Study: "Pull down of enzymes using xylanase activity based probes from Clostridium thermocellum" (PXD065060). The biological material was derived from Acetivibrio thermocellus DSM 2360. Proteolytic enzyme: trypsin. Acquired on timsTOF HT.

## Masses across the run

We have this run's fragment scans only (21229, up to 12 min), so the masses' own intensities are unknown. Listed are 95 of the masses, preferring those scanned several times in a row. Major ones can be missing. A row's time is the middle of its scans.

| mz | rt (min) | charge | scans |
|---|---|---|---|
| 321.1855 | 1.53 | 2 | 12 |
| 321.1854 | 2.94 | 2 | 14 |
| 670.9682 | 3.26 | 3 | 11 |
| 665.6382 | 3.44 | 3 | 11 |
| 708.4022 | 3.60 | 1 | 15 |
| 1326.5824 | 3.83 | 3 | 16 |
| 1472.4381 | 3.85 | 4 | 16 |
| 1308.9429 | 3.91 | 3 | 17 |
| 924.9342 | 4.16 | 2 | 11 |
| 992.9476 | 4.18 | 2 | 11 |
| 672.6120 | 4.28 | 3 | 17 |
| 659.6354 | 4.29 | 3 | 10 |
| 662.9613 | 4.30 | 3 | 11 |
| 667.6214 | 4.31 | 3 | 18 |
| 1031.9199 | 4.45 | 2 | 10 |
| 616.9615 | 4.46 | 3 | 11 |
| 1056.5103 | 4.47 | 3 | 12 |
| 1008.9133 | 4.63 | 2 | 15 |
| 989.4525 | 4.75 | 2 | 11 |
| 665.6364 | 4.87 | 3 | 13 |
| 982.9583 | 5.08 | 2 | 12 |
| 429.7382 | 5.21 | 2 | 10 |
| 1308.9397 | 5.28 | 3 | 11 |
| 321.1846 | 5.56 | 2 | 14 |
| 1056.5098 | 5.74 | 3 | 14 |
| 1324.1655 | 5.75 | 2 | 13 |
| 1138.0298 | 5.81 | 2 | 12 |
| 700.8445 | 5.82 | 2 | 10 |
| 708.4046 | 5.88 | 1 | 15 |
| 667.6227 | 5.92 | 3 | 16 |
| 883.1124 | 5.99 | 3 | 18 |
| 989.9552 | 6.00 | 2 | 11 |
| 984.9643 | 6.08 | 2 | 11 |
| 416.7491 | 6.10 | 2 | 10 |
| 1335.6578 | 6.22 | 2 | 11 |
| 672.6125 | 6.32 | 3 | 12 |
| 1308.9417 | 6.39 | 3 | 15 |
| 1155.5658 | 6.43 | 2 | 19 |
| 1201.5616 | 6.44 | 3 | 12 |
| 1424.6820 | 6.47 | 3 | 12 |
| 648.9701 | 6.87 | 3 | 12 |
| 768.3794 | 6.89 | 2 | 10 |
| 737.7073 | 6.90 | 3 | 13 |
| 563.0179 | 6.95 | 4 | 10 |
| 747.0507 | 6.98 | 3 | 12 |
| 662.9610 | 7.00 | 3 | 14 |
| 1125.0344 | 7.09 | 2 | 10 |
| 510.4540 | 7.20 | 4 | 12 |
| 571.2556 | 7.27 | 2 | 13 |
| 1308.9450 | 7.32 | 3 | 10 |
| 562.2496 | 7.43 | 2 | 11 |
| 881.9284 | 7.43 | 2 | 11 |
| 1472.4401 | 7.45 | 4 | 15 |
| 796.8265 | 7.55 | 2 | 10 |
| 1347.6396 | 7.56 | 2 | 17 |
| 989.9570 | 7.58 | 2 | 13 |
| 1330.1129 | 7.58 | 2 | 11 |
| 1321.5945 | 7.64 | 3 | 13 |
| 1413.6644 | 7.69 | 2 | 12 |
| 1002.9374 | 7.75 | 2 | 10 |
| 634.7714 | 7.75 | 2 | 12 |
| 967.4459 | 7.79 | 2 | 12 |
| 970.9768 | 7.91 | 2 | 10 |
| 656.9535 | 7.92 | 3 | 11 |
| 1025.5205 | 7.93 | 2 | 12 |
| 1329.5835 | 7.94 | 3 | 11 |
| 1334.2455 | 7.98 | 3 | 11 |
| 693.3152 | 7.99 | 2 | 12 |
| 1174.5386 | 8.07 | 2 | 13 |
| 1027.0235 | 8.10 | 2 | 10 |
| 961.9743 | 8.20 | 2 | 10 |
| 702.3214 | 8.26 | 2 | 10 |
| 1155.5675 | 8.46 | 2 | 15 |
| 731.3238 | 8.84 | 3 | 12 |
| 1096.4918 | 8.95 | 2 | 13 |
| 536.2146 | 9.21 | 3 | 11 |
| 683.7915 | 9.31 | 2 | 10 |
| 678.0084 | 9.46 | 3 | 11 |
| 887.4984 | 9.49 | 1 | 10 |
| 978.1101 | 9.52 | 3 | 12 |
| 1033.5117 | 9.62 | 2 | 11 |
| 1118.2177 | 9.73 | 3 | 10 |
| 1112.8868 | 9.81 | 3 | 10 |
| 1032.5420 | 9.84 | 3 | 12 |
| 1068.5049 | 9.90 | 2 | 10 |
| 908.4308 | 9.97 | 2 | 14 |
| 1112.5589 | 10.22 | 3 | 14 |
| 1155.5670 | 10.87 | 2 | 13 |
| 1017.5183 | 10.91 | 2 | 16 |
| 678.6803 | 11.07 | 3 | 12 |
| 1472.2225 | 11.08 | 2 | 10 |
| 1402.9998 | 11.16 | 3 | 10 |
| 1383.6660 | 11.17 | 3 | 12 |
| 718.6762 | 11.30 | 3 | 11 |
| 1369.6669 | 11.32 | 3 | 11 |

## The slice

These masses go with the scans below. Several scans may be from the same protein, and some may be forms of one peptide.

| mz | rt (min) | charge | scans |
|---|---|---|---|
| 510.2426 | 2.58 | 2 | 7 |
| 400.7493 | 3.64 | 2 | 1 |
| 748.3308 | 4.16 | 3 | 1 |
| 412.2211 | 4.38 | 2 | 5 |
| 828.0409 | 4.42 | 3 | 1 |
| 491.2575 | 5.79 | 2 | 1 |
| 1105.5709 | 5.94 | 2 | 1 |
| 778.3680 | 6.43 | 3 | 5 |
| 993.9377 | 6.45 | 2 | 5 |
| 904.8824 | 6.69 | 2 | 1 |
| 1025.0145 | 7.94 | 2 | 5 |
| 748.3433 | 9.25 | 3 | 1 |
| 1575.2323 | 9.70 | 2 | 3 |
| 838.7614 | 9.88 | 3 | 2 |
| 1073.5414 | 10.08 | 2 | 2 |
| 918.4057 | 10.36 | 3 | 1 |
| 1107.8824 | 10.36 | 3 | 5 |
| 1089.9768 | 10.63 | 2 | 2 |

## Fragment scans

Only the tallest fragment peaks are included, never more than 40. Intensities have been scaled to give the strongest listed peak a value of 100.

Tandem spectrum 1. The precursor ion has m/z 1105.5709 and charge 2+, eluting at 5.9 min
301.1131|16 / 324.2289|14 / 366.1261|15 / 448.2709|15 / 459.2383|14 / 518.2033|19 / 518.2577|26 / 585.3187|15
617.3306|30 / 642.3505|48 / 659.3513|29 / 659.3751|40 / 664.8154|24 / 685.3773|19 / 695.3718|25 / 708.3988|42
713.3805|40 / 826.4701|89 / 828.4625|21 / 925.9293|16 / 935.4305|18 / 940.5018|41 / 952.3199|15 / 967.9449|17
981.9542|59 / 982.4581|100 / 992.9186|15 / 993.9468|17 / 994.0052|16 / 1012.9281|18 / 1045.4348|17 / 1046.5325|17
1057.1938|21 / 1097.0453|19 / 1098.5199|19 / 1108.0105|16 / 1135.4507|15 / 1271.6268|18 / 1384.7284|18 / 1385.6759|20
Leading candidate: LIQTDAAINPGNSGGALVNAEGK [90%]
Peak annotations: 518.2577 [y5]; 617.3306 [y6]; 642.3505 [b6]; 695.3718 [b7-H2O]; 713.3805 [b7]; 826.4701 [b8]; 940.5018 [b9]; 1097.0453 [p-NH3++]

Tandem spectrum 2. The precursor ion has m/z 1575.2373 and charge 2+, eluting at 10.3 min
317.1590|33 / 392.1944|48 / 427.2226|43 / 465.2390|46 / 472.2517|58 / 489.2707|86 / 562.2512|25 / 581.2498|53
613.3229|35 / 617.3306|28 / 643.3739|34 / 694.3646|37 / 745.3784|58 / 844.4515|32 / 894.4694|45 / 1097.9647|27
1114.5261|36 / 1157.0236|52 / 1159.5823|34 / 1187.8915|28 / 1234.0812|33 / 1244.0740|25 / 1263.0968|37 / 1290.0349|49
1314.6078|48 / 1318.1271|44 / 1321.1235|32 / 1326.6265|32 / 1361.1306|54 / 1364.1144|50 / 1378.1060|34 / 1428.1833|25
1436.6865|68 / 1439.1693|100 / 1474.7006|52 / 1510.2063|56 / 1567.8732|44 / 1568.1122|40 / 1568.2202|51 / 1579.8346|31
Leading candidate: unassigned

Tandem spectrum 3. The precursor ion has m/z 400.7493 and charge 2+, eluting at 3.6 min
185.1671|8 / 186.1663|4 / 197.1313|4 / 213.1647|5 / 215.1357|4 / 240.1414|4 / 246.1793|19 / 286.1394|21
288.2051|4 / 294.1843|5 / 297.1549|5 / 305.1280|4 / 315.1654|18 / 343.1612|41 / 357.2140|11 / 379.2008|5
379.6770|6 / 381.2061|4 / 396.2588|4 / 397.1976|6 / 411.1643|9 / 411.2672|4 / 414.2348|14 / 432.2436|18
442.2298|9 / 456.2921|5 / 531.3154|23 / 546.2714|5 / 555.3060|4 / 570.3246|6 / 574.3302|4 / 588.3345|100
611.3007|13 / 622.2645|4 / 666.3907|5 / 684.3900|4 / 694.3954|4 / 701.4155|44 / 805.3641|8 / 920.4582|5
Leading candidate: VIGVGEVK [99%]
Peak annotations: 185.1671 [a2]; 246.1793 [y2]; 286.1394 [internal VGE]; 343.1612 [internal GVGE]; 357.2140 [y3-H2O]; 414.2348 [y4-H2O]; 432.2436 [y4]; 531.3154 [y5]; 555.3060 [b6]; 570.3246 [y6-H2O]; 588.3345 [y6]; 684.3900 [y7-NH3]; 701.4155 [y7]

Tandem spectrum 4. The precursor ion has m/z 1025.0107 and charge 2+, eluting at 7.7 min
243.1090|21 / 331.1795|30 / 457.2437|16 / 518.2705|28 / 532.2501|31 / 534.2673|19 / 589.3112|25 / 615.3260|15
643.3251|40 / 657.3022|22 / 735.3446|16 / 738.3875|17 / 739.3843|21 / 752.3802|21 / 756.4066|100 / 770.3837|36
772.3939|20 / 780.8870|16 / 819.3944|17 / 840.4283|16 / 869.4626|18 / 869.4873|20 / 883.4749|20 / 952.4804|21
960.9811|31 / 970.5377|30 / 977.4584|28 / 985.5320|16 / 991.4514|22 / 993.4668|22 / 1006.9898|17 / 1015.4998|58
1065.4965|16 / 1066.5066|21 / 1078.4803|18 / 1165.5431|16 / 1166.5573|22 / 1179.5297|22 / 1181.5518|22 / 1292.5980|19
Leading candidate: unassigned

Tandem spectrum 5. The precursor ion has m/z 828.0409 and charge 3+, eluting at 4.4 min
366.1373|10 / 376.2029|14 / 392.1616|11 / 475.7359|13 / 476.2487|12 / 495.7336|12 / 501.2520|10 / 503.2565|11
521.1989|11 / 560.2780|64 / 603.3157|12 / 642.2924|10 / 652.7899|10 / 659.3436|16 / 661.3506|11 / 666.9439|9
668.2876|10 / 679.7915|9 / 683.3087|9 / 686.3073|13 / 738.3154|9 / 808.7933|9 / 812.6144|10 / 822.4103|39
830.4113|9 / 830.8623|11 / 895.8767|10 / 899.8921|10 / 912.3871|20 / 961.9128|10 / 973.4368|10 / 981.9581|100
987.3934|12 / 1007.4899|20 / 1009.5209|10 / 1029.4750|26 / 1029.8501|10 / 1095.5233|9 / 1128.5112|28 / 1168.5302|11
Leading candidate: NNYQNAHSATTWSGQYVGGAEAR [40%]
Peak annotations: 392.1616 [b3]; 475.7359 [y9++]; 495.7336 [y10-NH3++]; 503.2565 [y5]; 560.2780 [y6]; 659.3436 [y7]; 738.3154 [b13++]; 822.4103 [y8]; 830.8623 [b15++]; 912.3871 [b16++]; 961.9128 [b17++]; 973.4368 [y19-NH3++]; 981.9581 [y19++]; 1007.4899 [y10]

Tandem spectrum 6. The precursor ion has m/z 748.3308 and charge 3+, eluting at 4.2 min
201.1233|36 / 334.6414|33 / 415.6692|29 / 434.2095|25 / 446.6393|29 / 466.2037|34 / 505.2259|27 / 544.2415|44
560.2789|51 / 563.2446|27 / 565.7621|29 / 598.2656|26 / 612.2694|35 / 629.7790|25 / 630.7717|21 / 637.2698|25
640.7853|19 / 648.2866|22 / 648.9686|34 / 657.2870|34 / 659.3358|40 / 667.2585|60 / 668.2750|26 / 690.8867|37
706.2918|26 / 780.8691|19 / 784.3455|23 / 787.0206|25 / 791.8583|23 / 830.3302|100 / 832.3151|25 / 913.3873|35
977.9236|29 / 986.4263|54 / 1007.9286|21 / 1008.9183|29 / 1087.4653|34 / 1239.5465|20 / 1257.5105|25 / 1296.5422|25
Leading candidate: EVDEDKVDPETGVYEM(ox)TDR [90%]
Peak annotations: 201.1233 [a2]; 415.6692 [y6++]; 505.2259 [b9-H2O++]; 544.2415 [y9++]; 648.2866 [y11-H2O++]; 657.2870 [y11++]; 667.2585 [y5]; 706.2918 [y12-NH3++]; 830.3302 [y6]; 913.3873 [b8-NH3]; 986.4263 [y8]; 1007.9286 [y17++]; 1087.4653 [y9]; 1239.5465 [b11-H2O]; 1296.5422 [b12-H2O]

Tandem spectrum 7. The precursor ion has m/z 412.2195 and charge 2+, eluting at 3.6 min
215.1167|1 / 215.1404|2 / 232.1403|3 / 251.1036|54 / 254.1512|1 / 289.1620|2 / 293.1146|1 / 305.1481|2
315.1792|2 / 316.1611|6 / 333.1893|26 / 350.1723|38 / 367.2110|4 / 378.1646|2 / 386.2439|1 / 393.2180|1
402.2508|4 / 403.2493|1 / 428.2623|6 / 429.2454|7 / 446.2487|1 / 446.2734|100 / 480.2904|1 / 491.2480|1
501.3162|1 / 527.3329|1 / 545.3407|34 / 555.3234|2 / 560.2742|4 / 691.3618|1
Leading candidate: not identified

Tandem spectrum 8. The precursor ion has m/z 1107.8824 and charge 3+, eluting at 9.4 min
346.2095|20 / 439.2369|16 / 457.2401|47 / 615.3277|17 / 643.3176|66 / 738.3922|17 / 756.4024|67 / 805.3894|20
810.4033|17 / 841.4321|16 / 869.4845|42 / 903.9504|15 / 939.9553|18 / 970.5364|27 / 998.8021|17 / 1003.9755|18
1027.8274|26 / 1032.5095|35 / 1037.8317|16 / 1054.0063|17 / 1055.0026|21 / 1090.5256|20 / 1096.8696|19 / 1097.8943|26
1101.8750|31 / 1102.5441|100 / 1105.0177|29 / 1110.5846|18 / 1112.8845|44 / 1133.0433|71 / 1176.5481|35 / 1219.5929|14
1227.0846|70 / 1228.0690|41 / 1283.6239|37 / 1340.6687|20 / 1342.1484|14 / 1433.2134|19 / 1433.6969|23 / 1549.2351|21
Leading candidate: no confident match

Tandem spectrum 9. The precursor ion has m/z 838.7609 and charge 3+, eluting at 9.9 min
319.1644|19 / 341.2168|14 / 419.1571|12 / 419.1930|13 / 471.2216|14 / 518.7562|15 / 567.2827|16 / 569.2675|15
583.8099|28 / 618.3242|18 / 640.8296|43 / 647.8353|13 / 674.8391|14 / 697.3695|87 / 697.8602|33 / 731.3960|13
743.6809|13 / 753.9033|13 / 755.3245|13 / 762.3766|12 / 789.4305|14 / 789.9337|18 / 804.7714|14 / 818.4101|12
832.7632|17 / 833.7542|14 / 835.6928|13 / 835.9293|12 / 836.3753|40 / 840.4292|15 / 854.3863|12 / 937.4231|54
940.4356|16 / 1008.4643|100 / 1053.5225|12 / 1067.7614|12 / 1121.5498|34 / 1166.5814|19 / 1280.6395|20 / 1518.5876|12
Leading candidate: TSHDAIEVSLINLIATPEQYDGK [90%]
Peak annotations: 319.1644 [y3]; 341.2168 [internal LIN]; 583.8099 [b11++]; 640.8296 [b12++]; 674.8391 [y12++]; 697.3695 [b13++]; 731.3960 [y13++]; 753.9033 [b14++]; 789.4305 [b15++]; 789.9337 [b15++ isotope]; 832.7632 [p-H2O+++]; 836.3753 [y7]; 937.4231 [y8]; 940.4356 [b9]; 1008.4643 [y9]; 1053.5225 [b10]; 1121.5498 [y10]; 1280.6395 [b12]

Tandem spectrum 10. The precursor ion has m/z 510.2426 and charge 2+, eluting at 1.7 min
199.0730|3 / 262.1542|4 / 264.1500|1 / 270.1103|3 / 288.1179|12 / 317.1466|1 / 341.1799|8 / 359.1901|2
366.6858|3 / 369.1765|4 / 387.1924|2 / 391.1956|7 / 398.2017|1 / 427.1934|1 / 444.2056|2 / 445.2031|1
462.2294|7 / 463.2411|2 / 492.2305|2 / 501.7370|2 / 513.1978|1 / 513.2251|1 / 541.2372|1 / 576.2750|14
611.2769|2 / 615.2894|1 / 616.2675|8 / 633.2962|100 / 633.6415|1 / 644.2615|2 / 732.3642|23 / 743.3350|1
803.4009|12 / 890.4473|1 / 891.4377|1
Leading candidate: no peptide assigned

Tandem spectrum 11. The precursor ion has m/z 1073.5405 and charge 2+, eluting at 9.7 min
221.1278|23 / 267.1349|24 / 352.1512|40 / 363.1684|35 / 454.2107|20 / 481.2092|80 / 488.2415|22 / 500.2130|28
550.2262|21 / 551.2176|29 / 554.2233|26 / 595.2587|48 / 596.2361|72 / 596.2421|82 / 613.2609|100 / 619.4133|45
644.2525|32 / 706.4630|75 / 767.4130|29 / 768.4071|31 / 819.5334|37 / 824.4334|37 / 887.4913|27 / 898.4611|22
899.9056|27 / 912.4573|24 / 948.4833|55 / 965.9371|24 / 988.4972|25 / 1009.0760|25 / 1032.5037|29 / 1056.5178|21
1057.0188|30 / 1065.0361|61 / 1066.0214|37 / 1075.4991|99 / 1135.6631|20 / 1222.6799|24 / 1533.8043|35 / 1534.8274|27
Leading candidate: SYTFNPTNSDEAISFLVIK [90%]
Peak annotations: 352.1512 [b3]; 363.1684 [internal TFN]; 481.2092 [b4-H2O]; 595.2587 [b5-H2O]; 596.2361 [b5-NH3]; 613.2609 [b5]; 619.4133 [y5]; 644.2525 [internal PTNSDE]; 706.4630 [y6]; 767.4130 [y14++]; 819.5334 [y7]; 824.4334 [y15++]; 948.4833 [y17++]; 1065.0361 [p-NH3++]; 1533.8043 [y14]

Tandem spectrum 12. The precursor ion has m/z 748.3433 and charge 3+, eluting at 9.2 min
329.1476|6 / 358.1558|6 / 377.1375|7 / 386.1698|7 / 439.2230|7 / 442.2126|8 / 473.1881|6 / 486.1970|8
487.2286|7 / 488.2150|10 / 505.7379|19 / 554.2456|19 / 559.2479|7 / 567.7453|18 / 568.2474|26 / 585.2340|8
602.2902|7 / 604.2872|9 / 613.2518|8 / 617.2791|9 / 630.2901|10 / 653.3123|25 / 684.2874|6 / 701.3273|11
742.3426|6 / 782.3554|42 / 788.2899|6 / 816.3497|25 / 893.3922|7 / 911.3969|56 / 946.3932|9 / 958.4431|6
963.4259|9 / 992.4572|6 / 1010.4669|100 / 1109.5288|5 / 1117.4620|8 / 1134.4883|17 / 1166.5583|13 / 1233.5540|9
Leading candidate: no reliable match

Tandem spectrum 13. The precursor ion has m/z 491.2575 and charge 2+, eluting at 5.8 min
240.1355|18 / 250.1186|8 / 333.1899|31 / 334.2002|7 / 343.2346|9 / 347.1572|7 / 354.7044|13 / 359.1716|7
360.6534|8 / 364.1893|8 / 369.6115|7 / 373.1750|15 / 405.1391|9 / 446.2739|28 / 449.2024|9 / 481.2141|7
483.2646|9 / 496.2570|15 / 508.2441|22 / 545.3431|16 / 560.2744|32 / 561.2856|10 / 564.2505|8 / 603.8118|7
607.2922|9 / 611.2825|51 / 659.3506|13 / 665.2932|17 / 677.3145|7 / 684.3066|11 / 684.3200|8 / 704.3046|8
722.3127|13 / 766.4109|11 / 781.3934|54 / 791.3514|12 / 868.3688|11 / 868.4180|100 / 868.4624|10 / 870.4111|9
Leading candidate: LSGIDYWK [99%]
Peak annotations: 240.1355 [b3-H2O]; 333.1899 [y2]; 373.1750 [internal SGID]; 449.2024 [internal GIDY]; 496.2570 [y3]; 611.2825 [y4]; 781.3934 [y6]; 868.4180 [y7]

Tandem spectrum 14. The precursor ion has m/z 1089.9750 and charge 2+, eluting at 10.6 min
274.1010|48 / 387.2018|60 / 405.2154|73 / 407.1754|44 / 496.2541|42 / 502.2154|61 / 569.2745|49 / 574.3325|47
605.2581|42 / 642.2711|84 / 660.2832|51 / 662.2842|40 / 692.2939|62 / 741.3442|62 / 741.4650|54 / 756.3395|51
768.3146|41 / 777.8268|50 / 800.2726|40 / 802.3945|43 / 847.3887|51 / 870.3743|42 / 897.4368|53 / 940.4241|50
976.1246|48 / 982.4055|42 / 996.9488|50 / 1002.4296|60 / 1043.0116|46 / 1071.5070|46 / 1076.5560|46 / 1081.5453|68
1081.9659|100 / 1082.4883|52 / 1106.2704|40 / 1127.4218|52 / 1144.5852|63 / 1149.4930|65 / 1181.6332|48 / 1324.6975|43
Leading candidate: SGEIDGTVAQGMYNMGYWSL [90%]
Peak annotations: 274.1010 [b3]; 387.2018 [y3-H2O]; 405.2154 [y3]; 502.2154 [b5]; 642.2711 [b7-H2O]; 660.2832 [b7]; 741.3442 [b8-H2O]; 756.3395 [y6]; 870.3743 [y7]; 940.4241 [b10-H2O]

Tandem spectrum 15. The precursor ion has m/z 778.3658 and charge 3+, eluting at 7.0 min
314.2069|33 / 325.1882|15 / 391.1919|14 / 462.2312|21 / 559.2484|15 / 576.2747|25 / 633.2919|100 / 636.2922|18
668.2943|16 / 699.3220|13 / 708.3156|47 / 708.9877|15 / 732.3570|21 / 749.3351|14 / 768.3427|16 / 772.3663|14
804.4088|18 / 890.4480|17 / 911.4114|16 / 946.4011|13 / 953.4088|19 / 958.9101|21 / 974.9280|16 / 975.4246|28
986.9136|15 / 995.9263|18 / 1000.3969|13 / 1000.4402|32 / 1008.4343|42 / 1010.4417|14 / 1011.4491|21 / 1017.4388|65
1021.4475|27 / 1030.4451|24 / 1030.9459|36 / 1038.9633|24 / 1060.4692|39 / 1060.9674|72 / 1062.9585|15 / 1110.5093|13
Leading candidate: none found

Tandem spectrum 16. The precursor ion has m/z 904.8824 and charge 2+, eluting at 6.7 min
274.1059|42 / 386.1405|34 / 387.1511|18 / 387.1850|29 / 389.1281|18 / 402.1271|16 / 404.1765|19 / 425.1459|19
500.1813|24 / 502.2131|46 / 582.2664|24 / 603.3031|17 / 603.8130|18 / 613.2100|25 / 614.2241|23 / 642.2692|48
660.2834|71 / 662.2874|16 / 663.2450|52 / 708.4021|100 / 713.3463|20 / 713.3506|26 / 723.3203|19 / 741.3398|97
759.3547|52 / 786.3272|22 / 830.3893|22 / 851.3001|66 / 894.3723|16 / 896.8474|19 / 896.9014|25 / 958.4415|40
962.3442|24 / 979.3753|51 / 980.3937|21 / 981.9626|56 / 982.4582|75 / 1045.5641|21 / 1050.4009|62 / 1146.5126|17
Against scan 14, the neutral mass is about 370.19 Da lighter. Shared peaks include that scan's b3, b5 and b7. Shifted by that mass: that scan's y7 to 500.1813 (y4 here).
Leading candidate: SGEIDGTVAQGMYNM(ox)GY [99%]
Peak annotations: 274.1059 [b3]; 386.1405 [y3]; 387.1850 [b4]; 425.1459 [internal YNM(ox)]; 500.1813 [y4]; 502.2131 [b5]; 642.2692 [b7-H2O]; 660.2834 [b7]; 663.2450 [y5]; 741.3398 [b8-H2O]; 759.3547 [b8]; 830.3893 [b9]; 851.3001 [y7]; 958.4415 [b10]; 962.3442 [y8-NH3]; 979.3753 [y8]; 1050.4009 [y9]; 1146.5126 [b12]

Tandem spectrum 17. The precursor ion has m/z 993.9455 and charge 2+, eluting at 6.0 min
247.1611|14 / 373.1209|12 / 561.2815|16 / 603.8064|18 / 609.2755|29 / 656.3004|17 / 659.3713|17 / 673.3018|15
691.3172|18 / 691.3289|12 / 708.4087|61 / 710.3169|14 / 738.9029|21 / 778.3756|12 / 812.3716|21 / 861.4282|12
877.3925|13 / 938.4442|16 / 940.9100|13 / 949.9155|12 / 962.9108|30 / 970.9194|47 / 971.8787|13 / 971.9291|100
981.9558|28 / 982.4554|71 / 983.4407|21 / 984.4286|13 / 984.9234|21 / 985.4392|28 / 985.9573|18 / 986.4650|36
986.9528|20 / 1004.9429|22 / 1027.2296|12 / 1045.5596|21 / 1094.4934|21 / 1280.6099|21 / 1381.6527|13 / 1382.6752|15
Leading candidate: LGNDM(ox)ISTVGSAM(diox)TMSAPR [30%]
Peak annotations: 561.2815 [y5]; 983.4407 [y9]; 985.4392 [p-NH3++]; 986.4650 [b10-H2O]

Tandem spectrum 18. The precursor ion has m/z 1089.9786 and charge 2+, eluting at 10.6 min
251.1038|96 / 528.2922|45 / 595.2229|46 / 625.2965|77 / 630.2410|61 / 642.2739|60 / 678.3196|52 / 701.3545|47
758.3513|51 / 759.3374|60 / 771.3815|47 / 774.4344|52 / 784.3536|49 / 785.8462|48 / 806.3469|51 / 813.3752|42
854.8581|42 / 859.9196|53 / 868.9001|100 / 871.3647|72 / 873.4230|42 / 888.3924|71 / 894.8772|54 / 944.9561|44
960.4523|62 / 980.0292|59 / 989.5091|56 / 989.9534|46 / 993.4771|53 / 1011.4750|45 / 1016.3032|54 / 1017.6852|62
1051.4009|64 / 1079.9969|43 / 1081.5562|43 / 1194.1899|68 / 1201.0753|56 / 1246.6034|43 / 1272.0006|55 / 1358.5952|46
Leading candidate: SGEIDGTVAQGMYNMGYWSL [55%]
Peak annotations: 625.2965 [y5]; 642.2739 [b7-H2O]; 759.3374 [b8]

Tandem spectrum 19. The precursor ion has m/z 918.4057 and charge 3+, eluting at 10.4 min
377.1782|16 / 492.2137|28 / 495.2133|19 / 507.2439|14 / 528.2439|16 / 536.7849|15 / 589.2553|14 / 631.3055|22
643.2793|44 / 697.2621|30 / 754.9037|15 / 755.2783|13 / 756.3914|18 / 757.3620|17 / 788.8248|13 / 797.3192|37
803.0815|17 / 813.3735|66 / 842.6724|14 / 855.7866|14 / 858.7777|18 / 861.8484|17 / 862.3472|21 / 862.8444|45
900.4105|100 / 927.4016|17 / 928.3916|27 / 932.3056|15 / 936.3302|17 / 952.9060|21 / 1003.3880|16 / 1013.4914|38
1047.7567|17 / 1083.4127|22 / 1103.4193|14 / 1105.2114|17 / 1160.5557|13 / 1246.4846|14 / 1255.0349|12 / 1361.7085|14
Leading candidate: GYVGDPSDEYYM(ox)VTFLSGIDYW(diox)K [70%]
Peak annotations: 377.1782 [b4]; 492.2137 [b5]; 507.2439 [y8++]; 528.2439 [y3]; 589.2553 [b6]; 631.3055 [y10++]; 643.2793 [y4]; 813.3735 [y6]; 900.4105 [y7]; 1013.4914 [y8]; 1083.4127 [b10]; 1160.5557 [y9]; 1246.4846 [b11]

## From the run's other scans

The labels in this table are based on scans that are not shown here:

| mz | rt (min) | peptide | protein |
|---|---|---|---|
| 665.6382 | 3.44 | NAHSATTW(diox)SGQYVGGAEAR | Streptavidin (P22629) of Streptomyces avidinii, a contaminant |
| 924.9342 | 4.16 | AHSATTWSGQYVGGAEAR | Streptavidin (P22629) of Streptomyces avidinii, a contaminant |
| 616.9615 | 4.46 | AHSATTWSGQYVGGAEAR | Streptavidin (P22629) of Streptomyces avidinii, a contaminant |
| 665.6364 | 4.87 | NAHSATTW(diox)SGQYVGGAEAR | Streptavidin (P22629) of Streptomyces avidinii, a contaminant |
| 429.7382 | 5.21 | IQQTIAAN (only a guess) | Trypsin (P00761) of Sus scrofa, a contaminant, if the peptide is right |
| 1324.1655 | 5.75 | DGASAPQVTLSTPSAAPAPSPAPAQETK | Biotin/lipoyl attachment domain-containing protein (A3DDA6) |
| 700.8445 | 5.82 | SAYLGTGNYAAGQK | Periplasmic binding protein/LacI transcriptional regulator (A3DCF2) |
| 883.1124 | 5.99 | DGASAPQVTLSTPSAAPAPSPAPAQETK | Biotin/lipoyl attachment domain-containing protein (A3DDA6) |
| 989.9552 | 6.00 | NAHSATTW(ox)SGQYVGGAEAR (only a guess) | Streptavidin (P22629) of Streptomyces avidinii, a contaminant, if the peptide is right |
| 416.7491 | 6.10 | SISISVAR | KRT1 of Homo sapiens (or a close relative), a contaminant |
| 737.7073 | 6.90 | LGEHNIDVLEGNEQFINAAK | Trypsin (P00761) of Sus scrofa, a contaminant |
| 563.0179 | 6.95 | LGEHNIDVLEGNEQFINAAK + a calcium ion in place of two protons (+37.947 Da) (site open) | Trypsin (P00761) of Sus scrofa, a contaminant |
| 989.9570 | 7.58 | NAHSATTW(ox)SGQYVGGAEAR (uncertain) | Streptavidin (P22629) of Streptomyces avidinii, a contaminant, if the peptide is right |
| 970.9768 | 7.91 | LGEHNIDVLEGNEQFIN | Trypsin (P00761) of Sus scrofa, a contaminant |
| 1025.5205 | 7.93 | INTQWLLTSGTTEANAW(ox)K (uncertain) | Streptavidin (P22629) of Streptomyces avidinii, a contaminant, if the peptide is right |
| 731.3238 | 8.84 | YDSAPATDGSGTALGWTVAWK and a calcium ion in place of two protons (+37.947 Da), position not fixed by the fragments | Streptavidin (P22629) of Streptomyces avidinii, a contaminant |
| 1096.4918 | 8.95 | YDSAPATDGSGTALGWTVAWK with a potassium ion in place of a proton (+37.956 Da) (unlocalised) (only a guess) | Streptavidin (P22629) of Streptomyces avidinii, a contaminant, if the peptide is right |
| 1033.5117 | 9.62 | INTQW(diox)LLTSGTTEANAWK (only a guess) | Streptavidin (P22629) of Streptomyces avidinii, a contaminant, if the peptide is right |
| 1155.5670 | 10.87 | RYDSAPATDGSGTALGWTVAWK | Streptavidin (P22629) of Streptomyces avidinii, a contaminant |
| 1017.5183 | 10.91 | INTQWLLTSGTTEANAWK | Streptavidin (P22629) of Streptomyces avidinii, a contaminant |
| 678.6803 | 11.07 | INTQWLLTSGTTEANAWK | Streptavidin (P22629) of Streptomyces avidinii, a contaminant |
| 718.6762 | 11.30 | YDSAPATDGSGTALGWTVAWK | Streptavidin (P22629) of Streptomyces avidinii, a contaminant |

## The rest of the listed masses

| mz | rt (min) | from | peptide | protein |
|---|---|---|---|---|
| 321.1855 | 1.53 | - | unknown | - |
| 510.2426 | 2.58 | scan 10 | unknown | - |
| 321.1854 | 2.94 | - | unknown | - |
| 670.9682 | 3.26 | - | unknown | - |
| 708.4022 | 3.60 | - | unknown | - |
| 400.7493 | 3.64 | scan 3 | VIGVGEVK | Uncharacterized protein (A3DF75) |
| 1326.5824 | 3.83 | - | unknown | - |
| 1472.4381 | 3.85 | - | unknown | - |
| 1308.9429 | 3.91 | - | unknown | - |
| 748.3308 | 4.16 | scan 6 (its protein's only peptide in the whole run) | EVDEDKVDPETGVYEM(ox)TDR | secD (rests on one peptide) |
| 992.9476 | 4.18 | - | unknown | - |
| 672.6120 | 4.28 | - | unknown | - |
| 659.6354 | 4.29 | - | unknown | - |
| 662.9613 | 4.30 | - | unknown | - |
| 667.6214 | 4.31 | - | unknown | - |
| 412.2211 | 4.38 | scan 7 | unknown | - |
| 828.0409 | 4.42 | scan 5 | NNYQNAHSATTWSGQYVGGAEAR (only a guess) | - |
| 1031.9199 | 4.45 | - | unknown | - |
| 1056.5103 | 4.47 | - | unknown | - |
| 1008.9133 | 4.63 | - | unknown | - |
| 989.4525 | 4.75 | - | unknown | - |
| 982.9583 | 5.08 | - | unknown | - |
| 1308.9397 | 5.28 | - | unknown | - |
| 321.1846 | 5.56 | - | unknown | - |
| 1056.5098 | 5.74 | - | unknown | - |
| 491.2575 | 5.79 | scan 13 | LSGIDYWK | Periplasmic binding protein/LacI transcriptional regulator (A3DCF2) |
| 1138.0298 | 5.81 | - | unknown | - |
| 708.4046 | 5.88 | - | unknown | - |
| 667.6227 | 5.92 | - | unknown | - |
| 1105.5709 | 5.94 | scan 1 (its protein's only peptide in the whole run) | LIQTDAAINPGNSGGALVNAEGK | Peptidase S1 and S6 chymotrypsin/Hap (A3DEY9) (rests on one peptide) |
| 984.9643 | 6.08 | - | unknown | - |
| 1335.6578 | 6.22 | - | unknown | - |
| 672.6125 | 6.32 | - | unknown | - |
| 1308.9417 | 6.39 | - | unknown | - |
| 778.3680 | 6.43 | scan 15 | unknown | - |
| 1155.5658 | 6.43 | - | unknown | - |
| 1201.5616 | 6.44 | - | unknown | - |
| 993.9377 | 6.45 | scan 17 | LGNDM(ox)ISTVGSAM(diox)TMSAPR (only a guess) | Carbohydrate binding family 6 (A3DEX4), if the peptide is right |
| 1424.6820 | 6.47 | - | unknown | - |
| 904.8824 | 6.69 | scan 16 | SGEIDGTVAQGMYNM(ox)GY | Periplasmic binding protein/LacI transcriptional regulator (A3DCF2) |
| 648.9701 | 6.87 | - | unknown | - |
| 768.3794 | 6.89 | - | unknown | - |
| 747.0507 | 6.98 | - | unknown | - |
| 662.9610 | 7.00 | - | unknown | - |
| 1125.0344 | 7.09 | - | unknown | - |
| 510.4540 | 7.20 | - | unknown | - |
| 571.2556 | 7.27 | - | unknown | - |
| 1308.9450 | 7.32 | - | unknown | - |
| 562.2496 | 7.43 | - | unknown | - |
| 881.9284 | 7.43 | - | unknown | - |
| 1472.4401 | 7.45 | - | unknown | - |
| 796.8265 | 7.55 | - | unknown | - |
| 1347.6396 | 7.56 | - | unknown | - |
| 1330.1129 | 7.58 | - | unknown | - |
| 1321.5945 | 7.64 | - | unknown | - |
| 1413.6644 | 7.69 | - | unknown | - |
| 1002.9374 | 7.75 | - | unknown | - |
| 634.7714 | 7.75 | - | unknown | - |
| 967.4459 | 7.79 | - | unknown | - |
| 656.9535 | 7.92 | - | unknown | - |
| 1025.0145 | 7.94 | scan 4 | unknown | - |
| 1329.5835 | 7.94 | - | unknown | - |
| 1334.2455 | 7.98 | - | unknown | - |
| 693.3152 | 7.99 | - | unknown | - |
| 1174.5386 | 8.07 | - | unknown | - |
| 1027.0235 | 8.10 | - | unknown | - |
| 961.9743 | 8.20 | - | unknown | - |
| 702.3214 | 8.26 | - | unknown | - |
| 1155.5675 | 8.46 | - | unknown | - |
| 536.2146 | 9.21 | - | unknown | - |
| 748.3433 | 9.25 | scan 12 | unknown | - |
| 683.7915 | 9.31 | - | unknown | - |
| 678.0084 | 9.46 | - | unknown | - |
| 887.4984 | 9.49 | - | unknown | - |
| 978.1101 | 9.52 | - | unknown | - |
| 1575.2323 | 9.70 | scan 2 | unknown | - |
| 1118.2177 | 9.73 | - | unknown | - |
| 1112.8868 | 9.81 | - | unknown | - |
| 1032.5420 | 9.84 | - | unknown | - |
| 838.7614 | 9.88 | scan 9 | TSHDAIEVSLINLIATPEQYDGK | Uncharacterized protein (A3DF75) |
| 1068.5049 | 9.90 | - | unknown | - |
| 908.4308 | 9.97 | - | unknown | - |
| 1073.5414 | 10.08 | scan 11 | SYTFNPTNSDEAISFLVIK | secF |
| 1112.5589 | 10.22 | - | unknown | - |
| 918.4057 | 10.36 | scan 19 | GYVGDPSDEYYM(ox)VTFLSGIDYW(diox)K (uncertain) | Periplasmic binding protein/LacI transcriptional regulator (A3DCF2), if the peptide is right |
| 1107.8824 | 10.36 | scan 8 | unknown | - |
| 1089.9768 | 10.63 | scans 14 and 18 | SGEIDGTVAQGMYNMGYWSL | Periplasmic binding protein/LacI transcriptional regulator (A3DCF2) |
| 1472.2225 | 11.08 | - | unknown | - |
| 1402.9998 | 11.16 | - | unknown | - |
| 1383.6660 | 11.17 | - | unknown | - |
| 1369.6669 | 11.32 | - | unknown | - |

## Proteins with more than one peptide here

- Scans 3 and 9: 2 peptides of Uncharacterized protein (Cthe_1372, A3DF75). These scans cover residues 42-64 and 68-75 of its 152 residues.
- Scans 13, 14 and 16: 3 peptides of Periplasmic binding protein/LacI transcriptional regulator (Cthe_0393, A3DCF2). These scans cover residues 48-55 and 264-283 of its 321 residues. Scans 18 and 19 may belong here too.